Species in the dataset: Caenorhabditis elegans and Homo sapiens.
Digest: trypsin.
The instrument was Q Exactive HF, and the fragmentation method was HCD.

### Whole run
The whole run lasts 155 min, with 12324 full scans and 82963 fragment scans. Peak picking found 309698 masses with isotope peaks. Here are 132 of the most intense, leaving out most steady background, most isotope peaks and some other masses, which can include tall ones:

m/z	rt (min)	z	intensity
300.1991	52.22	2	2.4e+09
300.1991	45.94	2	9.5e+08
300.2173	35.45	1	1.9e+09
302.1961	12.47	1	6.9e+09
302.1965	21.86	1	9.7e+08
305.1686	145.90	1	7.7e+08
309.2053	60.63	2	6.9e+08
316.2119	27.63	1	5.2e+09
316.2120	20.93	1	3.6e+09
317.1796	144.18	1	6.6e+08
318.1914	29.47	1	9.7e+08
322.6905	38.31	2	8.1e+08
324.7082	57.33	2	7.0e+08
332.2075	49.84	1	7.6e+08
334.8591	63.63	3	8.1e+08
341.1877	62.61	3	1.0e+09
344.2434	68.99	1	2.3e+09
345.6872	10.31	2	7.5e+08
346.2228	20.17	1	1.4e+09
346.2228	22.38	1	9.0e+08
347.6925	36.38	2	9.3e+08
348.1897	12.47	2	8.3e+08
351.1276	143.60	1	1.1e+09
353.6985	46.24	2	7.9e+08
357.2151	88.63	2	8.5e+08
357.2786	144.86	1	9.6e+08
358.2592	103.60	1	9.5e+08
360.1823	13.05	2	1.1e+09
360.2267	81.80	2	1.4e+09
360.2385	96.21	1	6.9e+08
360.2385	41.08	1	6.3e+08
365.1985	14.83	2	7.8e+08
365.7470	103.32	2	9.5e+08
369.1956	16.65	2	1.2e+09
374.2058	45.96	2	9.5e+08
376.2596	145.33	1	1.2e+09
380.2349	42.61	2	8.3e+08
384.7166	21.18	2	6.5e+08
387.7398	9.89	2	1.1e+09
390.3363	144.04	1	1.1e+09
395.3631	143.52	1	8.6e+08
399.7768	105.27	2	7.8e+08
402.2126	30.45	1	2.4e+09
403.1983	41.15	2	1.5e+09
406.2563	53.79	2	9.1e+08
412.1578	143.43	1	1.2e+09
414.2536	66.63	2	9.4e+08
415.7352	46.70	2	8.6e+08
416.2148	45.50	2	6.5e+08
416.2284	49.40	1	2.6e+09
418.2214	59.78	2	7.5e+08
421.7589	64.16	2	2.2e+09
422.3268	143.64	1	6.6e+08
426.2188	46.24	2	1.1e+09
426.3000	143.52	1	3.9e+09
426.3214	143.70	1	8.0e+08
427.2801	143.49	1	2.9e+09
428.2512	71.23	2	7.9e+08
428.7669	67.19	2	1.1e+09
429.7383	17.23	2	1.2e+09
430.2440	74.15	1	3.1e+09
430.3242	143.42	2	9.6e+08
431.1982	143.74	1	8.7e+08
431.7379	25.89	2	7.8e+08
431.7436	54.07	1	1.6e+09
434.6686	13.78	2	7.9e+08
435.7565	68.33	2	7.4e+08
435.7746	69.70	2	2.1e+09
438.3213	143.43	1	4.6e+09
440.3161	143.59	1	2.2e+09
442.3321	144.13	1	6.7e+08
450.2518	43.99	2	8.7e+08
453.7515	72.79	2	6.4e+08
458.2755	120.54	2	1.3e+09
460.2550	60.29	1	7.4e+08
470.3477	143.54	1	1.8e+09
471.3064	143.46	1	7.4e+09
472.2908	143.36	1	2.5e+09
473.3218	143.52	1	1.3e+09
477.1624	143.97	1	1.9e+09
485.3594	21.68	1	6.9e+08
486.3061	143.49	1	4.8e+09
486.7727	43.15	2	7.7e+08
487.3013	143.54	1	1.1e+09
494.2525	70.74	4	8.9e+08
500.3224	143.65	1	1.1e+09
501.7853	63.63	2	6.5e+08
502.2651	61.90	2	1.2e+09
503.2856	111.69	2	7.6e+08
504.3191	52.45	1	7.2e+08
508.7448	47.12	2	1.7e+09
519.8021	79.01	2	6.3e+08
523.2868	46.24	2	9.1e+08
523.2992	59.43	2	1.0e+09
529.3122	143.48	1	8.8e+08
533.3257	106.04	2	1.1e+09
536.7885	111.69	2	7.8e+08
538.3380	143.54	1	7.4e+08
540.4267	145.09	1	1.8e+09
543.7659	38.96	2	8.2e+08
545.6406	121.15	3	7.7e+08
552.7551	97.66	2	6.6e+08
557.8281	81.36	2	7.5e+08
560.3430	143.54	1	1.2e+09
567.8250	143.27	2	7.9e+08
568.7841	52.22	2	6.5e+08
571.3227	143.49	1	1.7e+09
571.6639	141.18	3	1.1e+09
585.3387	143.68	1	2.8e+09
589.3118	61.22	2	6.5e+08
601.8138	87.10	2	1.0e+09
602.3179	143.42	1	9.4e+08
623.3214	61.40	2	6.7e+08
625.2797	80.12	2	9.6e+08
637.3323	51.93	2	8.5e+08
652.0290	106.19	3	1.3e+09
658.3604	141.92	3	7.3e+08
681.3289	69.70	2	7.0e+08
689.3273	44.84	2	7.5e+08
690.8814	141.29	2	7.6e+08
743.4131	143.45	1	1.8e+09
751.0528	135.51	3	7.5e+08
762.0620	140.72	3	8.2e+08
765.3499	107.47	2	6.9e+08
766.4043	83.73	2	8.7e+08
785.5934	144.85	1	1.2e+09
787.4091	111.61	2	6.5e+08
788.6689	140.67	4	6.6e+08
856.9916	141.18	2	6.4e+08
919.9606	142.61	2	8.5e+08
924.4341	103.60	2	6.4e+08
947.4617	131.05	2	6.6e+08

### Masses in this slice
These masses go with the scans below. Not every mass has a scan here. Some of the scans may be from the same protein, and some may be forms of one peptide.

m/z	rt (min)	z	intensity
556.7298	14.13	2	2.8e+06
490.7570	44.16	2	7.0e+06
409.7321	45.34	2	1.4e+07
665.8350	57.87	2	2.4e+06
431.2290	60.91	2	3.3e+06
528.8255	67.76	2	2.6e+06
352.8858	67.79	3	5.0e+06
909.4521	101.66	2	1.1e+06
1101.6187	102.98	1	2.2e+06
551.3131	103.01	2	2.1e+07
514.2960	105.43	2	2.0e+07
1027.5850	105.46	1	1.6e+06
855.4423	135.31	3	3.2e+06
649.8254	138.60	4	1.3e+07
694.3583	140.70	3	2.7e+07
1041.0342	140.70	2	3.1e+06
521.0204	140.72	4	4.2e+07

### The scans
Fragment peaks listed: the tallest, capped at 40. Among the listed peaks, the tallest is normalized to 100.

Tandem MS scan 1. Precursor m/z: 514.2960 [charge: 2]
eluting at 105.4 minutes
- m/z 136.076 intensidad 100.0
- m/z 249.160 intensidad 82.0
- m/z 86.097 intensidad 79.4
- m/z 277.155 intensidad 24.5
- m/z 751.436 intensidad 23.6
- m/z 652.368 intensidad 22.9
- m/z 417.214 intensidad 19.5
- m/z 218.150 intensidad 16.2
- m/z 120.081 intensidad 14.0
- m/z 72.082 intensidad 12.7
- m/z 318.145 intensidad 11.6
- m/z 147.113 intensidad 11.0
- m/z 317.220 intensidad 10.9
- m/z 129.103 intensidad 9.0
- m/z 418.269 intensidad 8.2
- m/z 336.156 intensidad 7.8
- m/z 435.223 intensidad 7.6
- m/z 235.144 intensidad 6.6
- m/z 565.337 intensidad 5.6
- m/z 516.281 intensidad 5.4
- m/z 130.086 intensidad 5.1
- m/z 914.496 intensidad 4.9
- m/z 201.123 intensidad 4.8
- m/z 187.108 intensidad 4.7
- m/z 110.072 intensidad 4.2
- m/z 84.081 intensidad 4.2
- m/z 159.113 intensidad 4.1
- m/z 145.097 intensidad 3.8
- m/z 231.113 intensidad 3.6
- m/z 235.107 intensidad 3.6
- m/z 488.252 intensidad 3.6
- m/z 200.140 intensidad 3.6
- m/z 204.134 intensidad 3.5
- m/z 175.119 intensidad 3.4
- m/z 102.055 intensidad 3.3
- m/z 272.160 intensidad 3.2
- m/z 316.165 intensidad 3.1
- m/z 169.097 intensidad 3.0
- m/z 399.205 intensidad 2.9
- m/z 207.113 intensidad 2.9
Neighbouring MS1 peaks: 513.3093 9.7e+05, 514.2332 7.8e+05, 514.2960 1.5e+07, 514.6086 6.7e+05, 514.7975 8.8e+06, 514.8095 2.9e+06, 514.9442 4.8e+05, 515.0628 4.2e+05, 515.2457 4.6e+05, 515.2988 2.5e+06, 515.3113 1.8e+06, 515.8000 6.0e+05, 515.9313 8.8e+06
Interpretation: LYVSFTVAK
Confidence: confident, 99%
Close rivals: nothing close
Protein: Dolichyl-diphosphooligosaccharide--protein glycosyltransferase subunit 2 (ostd-1, P91390)
Assignments: 136.076 [imm Y]; 249.160 [a(2)]; 86.097 [imm L/I]; 277.155 [b(2)]; 751.436 [y(7)]; 652.368 [y(6)]; 218.150 [y(2)]; 120.081 [imm F]; 72.082 [imm V]; 318.145 [int(SFT-H2O)]; 147.113 [y(1)]; 317.220 [y(3)]; 129.103 [y(1)-H2O]; 418.269 [y(4)]; 336.156 [int(SFT)]; 435.223 [int(VSFT)]; 565.337 [y(5)]; 130.086 [y(1)-NH3]; 914.496 [y(8)]; 201.123 [y(2)-NH3]; 187.108 [int(VS)]; 84.081 [imm K-NH3]; 159.113 [int(VS-CO)]; 235.107 [int(SF)]; 200.140 [y(2)-H2O]; 272.160 [int(TVA)]; 169.097 [int(VS-H2O)]; 207.113 [int(SF-CO)]

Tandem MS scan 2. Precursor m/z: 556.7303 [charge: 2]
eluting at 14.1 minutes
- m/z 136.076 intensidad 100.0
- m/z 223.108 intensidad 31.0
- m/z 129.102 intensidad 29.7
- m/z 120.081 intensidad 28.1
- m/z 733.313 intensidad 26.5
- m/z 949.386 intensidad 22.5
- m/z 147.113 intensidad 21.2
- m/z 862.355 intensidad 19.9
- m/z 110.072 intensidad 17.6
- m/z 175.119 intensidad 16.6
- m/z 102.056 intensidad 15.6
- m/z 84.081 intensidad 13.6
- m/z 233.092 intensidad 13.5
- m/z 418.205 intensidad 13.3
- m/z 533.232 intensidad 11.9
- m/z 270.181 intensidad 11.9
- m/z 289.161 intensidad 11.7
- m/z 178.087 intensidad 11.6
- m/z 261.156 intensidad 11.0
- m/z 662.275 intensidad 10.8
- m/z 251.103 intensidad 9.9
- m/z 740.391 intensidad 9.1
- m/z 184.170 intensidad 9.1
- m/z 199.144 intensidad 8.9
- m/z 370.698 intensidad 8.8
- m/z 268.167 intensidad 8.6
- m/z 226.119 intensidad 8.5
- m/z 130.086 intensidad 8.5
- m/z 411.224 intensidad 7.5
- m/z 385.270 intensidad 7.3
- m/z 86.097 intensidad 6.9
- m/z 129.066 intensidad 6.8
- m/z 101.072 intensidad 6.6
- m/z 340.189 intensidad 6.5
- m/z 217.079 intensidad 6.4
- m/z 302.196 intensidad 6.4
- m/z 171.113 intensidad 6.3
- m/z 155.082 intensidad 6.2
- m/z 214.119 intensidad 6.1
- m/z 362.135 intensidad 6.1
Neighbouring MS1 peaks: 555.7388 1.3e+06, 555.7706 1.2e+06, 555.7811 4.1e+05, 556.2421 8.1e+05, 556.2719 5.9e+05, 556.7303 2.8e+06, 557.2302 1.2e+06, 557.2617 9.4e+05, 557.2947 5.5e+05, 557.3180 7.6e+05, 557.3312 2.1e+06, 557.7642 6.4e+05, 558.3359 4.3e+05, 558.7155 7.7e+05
Interpretation: YSEAEDENR
Confidence: confident, 99%
Close rivals: nothing close
Protein: Apyrase apy-1 (apy-1, Q19202)
Assignments: 136.076 [imm Y]; 223.108 [a(2)]; 733.313 [y(6)]; 949.386 [y(8)]; 862.355 [y(7)]; 175.119 [y(1)]; 102.056 [imm E]; 233.092 [b(2)-H2O]; 418.205 [y(3)]; 533.232 [y(4)]; 289.161 [y(2)]; 662.275 [y(5)]; 251.103 [b(2)]; 362.135 [b(3)-H2O]

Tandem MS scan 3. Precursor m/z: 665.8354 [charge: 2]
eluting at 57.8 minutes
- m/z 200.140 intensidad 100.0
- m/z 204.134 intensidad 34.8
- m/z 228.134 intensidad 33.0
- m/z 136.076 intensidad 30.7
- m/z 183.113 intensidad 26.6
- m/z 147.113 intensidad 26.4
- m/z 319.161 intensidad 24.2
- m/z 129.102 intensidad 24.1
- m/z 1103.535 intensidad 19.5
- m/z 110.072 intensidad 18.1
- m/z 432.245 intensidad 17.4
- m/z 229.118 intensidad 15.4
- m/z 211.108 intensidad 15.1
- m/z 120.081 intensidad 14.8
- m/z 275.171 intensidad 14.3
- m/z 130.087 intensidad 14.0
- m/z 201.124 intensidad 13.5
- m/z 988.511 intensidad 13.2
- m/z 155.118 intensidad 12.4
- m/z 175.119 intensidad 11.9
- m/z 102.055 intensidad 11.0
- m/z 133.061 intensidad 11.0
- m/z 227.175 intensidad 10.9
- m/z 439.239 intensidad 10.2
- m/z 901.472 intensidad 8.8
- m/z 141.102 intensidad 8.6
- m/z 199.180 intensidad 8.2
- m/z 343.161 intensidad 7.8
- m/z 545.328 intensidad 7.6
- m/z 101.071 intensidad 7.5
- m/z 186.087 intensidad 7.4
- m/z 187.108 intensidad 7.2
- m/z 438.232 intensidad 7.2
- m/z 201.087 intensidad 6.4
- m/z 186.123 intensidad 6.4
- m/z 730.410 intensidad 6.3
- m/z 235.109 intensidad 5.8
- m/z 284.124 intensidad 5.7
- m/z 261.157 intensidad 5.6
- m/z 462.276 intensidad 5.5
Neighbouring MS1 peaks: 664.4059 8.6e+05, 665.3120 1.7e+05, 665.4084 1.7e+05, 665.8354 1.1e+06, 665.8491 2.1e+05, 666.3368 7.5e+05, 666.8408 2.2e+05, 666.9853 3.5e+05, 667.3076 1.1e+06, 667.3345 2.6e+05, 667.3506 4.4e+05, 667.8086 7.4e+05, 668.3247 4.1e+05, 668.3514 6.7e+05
Interpretation: NLDSGNGQLIDGK
Confidence: confident, 99%
Close rivals: nothing close
Protein: Regulator of microtubule dynamics protein 1 (CELE_F33H2.6, O62216)
Assignments: 200.140 [a(2)]; 204.134 [y(2)]; 228.134 [b(2)]; 147.113 [y(1)]; 319.161 [y(3)]; 129.102 [y(1)-H2O]; 1103.535 [y(11)]; 432.245 [y(4)]; 229.118 [int(LD)]; 211.108 [b(2)-NH3]; 130.087 [y(1)-NH3]; 201.124 [int(LD-CO)]; 988.511 [y(10)]; 227.175 [int(LI)]; 901.472 [y(9)]; 199.180 [int(LI-CO)]; 343.161 [b(3)]; 545.328 [y(5)]; 101.071 [imm Q]; 186.087 [int(GQ)]; 187.108 [y(2)-NH3]; 186.123 [y(2)-H2O]; 730.410 [y(7)]

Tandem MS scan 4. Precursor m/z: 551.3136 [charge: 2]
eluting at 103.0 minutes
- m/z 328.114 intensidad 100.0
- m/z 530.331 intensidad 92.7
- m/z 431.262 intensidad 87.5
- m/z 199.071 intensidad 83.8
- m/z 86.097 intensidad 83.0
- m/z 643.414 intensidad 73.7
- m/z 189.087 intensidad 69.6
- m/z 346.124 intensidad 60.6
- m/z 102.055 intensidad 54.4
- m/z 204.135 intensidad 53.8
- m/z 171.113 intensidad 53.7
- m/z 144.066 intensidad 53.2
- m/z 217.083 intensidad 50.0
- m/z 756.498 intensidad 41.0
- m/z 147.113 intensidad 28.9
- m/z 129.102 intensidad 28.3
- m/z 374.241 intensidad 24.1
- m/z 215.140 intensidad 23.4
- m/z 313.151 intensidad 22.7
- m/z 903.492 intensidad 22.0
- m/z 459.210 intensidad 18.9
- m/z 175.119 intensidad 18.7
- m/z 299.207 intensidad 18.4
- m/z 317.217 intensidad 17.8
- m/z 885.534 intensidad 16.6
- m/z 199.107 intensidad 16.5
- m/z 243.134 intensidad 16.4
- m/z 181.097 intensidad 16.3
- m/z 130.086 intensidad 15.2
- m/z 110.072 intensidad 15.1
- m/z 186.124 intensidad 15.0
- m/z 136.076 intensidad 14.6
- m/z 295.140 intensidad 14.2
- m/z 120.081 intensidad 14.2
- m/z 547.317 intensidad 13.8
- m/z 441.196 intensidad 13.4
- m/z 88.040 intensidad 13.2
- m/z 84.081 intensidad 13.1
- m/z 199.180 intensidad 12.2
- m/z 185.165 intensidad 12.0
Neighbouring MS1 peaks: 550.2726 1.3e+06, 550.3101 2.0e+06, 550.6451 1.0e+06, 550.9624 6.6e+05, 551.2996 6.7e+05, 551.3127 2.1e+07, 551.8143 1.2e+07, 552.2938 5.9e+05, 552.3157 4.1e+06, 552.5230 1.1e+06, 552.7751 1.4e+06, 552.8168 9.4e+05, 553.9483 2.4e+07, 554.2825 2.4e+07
Interpretation: DTELIVGGLGK
Confidence: confident, 99%
Close rivals: nothing close
Protein: Apyrase apy-1 (apy-1, Q19202)
Assignments: 328.114 [b(3)-H2O]; 530.331 [y(6)]; 431.262 [y(5)]; 199.071 [b(2)-H2O]; 86.097 [imm L/I]; 643.414 [y(7)]; 189.087 [a(2)]; 346.124 [b(3)]; 102.055 [imm E]; 204.135 [y(2)]; 171.113 [int(GL)]; 217.083 [b(2)]; 756.498 [y(8)]; 147.113 [y(1)]; 129.102 [y(1)-H2O]; 374.241 [y(4)]; 215.140 [int(EL-CO)]; 459.210 [b(4)]; 299.207 [y(3)-H2O]; 317.217 [y(3)]; 885.534 [y(9)]; 243.134 [int(EL)]; 130.086 [y(1)-NH3]; 186.124 [y(2)-H2O]; 441.196 [b(4)-H2O]; 88.040 [a(1)]; 84.081 [imm K-NH3]

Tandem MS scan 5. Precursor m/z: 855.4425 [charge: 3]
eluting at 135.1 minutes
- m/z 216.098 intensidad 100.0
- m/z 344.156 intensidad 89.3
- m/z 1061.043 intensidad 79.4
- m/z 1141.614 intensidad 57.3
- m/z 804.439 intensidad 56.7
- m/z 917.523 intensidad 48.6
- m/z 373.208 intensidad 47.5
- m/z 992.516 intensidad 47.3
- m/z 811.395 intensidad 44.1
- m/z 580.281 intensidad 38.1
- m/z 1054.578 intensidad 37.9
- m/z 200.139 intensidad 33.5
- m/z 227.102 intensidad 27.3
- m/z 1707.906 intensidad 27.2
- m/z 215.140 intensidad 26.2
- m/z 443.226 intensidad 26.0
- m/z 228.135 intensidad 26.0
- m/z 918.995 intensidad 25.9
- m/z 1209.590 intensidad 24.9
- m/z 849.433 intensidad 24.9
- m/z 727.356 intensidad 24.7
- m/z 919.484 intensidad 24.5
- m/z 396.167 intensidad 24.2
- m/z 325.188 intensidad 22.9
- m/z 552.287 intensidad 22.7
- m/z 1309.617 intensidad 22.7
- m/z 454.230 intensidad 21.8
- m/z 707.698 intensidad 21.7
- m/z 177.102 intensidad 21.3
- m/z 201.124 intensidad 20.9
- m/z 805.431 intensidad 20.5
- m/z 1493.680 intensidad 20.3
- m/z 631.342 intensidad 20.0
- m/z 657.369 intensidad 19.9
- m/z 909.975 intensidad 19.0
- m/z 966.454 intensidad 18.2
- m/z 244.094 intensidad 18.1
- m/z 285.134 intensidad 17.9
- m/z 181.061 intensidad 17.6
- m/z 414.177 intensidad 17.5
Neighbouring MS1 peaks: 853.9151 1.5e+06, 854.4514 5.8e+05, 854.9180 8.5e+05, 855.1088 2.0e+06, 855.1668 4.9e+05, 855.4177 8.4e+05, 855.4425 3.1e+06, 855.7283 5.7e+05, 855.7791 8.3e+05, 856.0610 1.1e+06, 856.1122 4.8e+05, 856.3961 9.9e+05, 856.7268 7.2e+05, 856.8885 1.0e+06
Interpretation: SQQVHFEPLNEISHIFRQPEK as its M+1 isotope
Confidence: confident, 99%
Close rivals: nothing close
Protein: Dolichyl-diphosphooligosaccharide--protein glycosyltransferase subunit 2 (ostd-1, P91390)
Assignments: 216.098 [b(2)]; 344.156 [b(3)]; 1061.043 [y(17) 2+]; 1141.614 [y(9)]; 804.439 [y(6)]; 917.523 [y(7)]; 373.208 [y(3)]; 992.516 [y(16) 2+]; 580.281 [b(5)]; 1054.578 [y(8)]; 200.139 [int(QV-CO)]; 227.102 [int(EP)]; 1707.906 [y(14)]; 443.226 [b(4)]; 228.135 [int(QV)]; 918.995 [y(15) 2+]; 849.433 [precursor-NH3 3+]; 727.356 [b(6)]; 396.167 [int(HFE-H2O)]; 325.188 [int(PLN)]; 552.287 [a(5)]; 1309.617 [b(11)]; 454.230 [int(EPLN)]; 201.124 [int(IS)]; 657.369 [y(5)]; 909.975 [y(15)-H2O 2+]; 244.094 [int(NE)]; 285.134 [int(HF)]; 414.177 [int(HFE)]

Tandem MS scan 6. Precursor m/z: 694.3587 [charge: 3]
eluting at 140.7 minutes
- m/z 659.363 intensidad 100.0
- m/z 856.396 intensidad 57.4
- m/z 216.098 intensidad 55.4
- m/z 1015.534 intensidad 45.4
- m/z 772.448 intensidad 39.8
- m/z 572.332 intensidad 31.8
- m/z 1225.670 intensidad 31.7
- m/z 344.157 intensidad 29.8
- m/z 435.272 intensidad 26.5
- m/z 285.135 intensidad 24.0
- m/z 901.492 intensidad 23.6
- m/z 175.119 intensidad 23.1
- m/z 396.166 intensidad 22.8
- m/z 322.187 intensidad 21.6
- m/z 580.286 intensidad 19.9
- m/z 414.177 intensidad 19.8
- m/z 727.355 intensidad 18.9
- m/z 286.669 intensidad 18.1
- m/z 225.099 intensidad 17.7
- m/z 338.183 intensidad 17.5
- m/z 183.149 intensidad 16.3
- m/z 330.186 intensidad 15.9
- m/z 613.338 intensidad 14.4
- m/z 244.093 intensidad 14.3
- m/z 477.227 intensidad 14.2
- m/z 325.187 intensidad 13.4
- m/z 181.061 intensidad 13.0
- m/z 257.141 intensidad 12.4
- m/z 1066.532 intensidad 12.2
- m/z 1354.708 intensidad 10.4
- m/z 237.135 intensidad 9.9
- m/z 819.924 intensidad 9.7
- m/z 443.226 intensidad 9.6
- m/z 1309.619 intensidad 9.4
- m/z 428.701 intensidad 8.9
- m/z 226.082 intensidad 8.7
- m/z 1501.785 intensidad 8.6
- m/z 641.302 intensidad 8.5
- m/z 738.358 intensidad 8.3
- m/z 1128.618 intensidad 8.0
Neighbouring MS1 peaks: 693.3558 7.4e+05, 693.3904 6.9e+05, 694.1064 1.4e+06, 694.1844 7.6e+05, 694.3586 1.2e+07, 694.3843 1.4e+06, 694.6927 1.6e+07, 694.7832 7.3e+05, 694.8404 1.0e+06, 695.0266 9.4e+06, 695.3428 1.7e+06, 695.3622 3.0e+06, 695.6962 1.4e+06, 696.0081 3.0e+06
Interpretation: SQQVHFEPLNEISHIFR
Confidence: confident, 99%
Close rivals: nothing close
Protein: Dolichyl-diphosphooligosaccharide--protein glycosyltransferase subunit 2 (ostd-1, P91390)
Assignments: 659.363 [y(5)]; 856.396 [b(7)]; 216.098 [b(2)]; 1015.534 [y(8)]; 772.448 [y(6)]; 572.332 [y(4)]; 1225.670 [y(10)]; 344.157 [b(3)]; 435.272 [y(3)]; 285.135 [int(HF)]; 901.492 [y(7)]; 175.119 [y(1)]; 396.166 [int(HFE-H2O)]; 322.187 [y(2)]; 580.286 [b(5)]; 414.177 [int(HFE)]; 727.355 [b(6)]; 286.669 [y(4) 2+]; 225.099 [int(SH)]; 338.183 [int(ISH)]; 330.186 [y(5) 2+]; 613.338 [y(10) 2+]; 244.093 [int(NE)]; 477.227 [b(8) 2+]; 325.187 [int(PLN)]; 257.141 [int(HF-CO)]; 1066.532 [b(9)]; 1354.708 [y(11)]; 237.135 [int(VH)]; 819.924 [y(13) 2+]; 443.226 [b(4)]; 1309.619 [b(11)]; 428.701 [b(7) 2+]; 226.082 [int(NE-H2O)]; 1501.785 [y(12)]; 1128.618 [y(9)]

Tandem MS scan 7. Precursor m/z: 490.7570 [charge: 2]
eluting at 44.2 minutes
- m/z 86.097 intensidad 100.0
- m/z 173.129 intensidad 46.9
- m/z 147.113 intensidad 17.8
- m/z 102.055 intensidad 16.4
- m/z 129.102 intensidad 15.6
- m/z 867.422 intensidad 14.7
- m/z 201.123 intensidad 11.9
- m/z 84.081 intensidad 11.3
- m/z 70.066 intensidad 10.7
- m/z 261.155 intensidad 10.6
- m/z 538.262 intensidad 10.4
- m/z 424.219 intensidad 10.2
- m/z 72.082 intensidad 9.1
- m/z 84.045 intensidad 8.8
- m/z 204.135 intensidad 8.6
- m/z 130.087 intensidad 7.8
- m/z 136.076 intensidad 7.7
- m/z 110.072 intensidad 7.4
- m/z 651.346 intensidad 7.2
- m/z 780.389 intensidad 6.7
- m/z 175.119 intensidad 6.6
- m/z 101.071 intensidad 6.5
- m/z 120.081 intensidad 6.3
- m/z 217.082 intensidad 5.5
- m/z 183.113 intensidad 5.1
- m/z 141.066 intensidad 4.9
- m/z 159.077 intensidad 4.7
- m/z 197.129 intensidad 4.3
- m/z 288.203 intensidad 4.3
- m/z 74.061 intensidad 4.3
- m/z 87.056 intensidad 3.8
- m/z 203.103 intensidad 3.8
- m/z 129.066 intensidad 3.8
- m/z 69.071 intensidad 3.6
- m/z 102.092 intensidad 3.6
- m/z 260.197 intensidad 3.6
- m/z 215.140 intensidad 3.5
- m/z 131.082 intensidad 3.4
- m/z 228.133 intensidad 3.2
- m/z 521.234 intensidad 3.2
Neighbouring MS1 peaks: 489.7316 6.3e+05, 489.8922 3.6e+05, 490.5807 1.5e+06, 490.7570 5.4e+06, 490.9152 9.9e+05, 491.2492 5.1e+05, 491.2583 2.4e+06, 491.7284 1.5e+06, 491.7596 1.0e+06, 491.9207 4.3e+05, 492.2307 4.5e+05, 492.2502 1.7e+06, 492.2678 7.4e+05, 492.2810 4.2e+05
Interpretation: ISEINYGGK
Confidence: confident, 99%
Close rivals: nothing close
Protein: Ubiquitin fusion degradation protein 1 homolog (ufd-1, Q19584)
Assignments: 86.097 [imm L/I]; 173.129 [a(2)]; 147.113 [y(1)]; 102.055 [imm E]; 129.102 [y(1)-H2O]; 867.422 [y(8)]; 201.123 [b(2)]; 84.081 [imm K-NH3]; 261.155 [y(3)]; 538.262 [y(5)]; 424.219 [y(4)]; 84.045 [imm E-H2O]; 204.135 [y(2)]; 130.087 [y(1)-NH3]; 136.076 [imm Y]; 651.346 [y(6)]; 780.389 [y(7)]; 217.082 [int(SE)]; 183.113 [b(2)-H2O]; 87.056 [imm N]; 228.133 [int(IN)]; 521.234 [y(5)-NH3]

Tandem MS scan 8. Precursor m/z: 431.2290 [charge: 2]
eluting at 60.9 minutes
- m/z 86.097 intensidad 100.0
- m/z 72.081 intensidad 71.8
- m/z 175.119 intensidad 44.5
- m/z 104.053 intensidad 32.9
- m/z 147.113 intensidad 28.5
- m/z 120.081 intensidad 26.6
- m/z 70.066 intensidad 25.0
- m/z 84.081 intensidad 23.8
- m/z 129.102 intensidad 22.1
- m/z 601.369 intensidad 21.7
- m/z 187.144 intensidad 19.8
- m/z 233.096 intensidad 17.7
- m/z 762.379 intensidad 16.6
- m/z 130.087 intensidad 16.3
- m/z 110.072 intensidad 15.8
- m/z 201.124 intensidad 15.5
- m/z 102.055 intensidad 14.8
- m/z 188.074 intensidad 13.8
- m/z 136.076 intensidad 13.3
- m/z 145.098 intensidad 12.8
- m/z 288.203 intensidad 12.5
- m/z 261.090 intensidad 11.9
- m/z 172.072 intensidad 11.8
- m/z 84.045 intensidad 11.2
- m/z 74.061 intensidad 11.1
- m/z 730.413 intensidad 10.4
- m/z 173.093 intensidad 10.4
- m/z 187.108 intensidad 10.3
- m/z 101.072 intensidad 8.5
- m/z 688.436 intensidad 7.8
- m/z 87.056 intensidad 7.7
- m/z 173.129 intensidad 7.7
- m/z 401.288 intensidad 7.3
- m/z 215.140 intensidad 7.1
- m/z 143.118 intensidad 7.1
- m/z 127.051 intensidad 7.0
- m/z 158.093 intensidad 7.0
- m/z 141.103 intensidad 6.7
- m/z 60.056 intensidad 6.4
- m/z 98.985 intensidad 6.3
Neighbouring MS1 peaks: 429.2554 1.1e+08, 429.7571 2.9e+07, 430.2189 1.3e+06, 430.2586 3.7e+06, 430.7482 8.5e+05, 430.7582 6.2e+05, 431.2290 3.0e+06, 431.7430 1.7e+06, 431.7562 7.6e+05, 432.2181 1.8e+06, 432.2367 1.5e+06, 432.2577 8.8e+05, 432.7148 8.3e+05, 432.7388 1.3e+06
Interpretation: MEAELIR
Confidence: confident, 99%
Close rivals: nothing close
Protein: Sphingosine-1-phosphate lyase (spl-1, Q9Y194)
Assignments: 86.097 [imm L/I]; 175.119 [y(1)]; 104.053 [imm M]; 601.369 [y(5)]; 233.096 [a(2)]; 102.055 [imm E]; 288.203 [y(2)]; 261.090 [b(2)]; 84.045 [imm E-H2O]; 730.413 [y(6)]; 401.288 [y(3)]; 158.093 [y(1)-NH3]

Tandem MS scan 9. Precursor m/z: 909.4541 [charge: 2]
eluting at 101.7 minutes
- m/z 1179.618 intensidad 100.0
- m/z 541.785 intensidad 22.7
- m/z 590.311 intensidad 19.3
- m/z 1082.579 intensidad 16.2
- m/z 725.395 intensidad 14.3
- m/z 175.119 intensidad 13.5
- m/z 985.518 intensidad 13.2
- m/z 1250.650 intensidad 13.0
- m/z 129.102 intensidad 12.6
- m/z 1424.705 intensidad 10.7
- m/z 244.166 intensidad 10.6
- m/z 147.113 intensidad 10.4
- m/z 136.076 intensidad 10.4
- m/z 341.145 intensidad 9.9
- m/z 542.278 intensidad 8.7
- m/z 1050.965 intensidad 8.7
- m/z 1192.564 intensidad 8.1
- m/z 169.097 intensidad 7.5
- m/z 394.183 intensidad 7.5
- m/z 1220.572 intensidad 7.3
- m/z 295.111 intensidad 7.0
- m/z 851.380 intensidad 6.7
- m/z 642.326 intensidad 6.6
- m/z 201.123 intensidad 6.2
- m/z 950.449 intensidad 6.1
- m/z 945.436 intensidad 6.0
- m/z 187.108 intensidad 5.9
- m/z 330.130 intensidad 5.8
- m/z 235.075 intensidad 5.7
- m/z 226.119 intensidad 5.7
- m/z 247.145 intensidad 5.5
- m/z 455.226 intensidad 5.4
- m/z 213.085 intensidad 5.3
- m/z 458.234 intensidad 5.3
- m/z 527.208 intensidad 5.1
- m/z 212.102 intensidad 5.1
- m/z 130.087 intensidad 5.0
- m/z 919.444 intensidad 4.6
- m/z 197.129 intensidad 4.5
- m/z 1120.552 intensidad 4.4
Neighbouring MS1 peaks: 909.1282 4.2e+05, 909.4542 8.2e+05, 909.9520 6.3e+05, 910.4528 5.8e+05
Interpretation: VFM(+15.99)SSAPPPYPGIGPER
Confidence: confident, 99%
Close rivals: nothing close
Protein: GRAM domain-containing protein (wbp-2, Q18966)
Assignments: 1179.618 [y(11)]; 541.785 [y(10) 2+]; 590.311 [y(11) 2+]; 1082.579 [y(10)]; 725.395 [y(7)]; 175.119 [y(1)]; 985.518 [y(9)]; 1250.650 [y(12)]; 1424.705 [y(14)]; 136.076 [imm Y]; 169.097 [int(AP)]; 394.183 [b(3)]; 295.111 [int(FM(+15.99))]; 235.075 [int(M(+15.99)S)]; 247.145 [b(2)]; 455.226 [int(PPPY)]; 458.234 [y(4)]

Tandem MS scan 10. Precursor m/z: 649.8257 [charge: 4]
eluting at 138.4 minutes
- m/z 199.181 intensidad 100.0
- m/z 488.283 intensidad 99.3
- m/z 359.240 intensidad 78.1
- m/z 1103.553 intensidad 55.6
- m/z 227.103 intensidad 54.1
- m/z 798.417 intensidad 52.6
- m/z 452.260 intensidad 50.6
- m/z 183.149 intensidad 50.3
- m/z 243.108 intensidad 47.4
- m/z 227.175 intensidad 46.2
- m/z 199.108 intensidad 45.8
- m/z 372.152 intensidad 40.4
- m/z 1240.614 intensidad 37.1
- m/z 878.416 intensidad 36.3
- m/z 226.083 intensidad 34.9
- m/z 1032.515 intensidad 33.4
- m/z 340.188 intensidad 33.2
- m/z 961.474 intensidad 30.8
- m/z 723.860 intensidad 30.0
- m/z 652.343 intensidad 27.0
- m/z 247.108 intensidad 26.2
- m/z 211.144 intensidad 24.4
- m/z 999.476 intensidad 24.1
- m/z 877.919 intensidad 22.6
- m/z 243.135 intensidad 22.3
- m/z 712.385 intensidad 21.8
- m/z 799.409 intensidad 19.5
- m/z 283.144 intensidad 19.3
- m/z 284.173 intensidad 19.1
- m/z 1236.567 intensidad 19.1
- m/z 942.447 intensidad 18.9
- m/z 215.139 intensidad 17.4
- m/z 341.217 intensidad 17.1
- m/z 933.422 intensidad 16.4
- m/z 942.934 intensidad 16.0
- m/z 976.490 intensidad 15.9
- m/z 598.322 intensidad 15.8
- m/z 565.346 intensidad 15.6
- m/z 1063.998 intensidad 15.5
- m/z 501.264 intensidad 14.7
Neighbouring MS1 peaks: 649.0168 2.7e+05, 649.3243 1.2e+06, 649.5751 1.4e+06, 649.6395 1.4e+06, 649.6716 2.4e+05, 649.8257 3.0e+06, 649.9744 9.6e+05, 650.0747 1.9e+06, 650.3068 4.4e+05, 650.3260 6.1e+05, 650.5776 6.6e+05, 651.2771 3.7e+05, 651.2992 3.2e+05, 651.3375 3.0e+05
Interpretation: unknown
A peptide near this m/z would explain some peaks: LLNQELEFETHHAAYFYEAIR/4 at m/z 649.32, with 227.175 [b(2)]; 341.217 [b(3)]; 359.240 [y(3)]; 488.283 [y(4)]; 598.322 [b(5)]; 798.417 [y(6)]; 961.474 [y(7)]; 1032.515 [y(8)]; 1103.553 [y(9)]; 1240.614 [y(10)]

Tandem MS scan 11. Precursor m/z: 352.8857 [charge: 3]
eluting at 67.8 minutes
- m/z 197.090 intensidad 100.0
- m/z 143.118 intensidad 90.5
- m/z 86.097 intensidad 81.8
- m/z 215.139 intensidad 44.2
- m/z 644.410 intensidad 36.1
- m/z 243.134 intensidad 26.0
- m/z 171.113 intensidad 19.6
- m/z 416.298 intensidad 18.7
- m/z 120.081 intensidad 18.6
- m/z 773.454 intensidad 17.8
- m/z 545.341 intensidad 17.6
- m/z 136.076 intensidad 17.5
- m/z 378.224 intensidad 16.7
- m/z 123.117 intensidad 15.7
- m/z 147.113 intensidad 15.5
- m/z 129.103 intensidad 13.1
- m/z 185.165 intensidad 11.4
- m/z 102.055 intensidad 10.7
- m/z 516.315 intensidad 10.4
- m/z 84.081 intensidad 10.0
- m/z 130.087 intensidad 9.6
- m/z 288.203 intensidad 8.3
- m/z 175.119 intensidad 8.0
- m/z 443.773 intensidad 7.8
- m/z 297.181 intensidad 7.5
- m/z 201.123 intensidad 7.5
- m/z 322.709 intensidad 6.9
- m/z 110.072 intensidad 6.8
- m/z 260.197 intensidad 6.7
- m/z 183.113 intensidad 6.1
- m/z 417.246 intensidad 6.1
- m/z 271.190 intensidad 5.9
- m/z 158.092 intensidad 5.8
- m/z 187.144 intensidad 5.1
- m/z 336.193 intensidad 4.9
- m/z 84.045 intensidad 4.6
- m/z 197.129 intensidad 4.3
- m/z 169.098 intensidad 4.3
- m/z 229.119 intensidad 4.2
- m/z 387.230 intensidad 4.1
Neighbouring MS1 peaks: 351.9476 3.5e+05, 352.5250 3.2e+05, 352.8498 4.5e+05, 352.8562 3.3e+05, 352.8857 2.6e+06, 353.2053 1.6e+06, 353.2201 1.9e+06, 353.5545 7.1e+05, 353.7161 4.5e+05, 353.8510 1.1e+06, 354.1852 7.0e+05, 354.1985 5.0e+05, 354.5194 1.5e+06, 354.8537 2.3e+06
Interpretation: AVLEVELRK
Confidence: confident, 99%
Close rivals: nothing close
Protein: Ubiquitin fusion degradation protein 1 homolog (ufd-1, Q19584)
Assignments: 143.118 [a(2)]; 86.097 [imm L/I]; 215.139 [int(LE-CO)]; 644.410 [y(5)]; 243.134 [int(LE)]; 171.113 [b(2)]; 416.298 [y(3)]; 773.454 [y(6)]; 545.341 [y(4)]; 378.224 [y(6)-H2O 2+]; 147.113 [y(1)]; 129.103 [y(1)-H2O]; 102.055 [imm E]; 84.081 [imm K-NH3]; 130.087 [y(1)-NH3]; 443.773 [y(7) 2+]; 201.123 [int(EV-CO)]; 322.709 [y(5) 2+]; 84.045 [imm E-H2O]; 229.119 [int(EV)]; 387.230 [y(6) 2+]

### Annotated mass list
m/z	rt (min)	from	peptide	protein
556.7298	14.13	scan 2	YSEAEDENR	apy-1
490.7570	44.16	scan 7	ISEINYGGK	ufd-1
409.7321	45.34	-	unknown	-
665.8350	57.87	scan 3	NLDSGNGQLIDGK	Regulator of microtubule dynamics protein 1 (O62216)
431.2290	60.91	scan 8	MEAELIR	spl-1
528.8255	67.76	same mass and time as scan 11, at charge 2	AVLEVELRK	ufd-1
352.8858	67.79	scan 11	AVLEVELRK	ufd-1
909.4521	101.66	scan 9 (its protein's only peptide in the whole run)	VFM(+15.99)SSAPPPYPGIGPER	wbp-2 (rests on one peptide)
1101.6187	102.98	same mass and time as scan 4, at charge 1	DTELIVGGLGK	apy-1
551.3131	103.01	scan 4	DTELIVGGLGK	apy-1
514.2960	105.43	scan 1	LYVSFTVAK	ostd-1
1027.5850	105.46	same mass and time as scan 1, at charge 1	LYVSFTVAK	ostd-1
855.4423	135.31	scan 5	SQQVHFEPLNEISHIFRQPEK as its M+1 isotope	ostd-1
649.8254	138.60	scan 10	unknown	-
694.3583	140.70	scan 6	SQQVHFEPLNEISHIFR	ostd-1
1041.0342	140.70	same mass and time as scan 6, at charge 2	SQQVHFEPLNEISHIFR	ostd-1
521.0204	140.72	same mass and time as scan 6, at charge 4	SQQVHFEPLNEISHIFR	ostd-1

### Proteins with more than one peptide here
- Scans 1, 5 and 6: 3 peptides of Dolichyl-diphosphooligosaccharide--protein glycosyltransferase subunit 2 (ostd-1, P91390). These scans cover residues 63-71 and 163-183 of its 280 residues.
- Scans 2 and 4: 2 peptides of Apyrase apy-1 (apy-1, Q19202). These scans cover residues 172-182 and 258-266 of its 355 residues.
- Scans 7 and 11: 2 peptides of Ubiquitin fusion degradation protein 1 homolog (ufd-1, Q19584). These scans cover residues 41-49 and 144-152 of its 342 residues.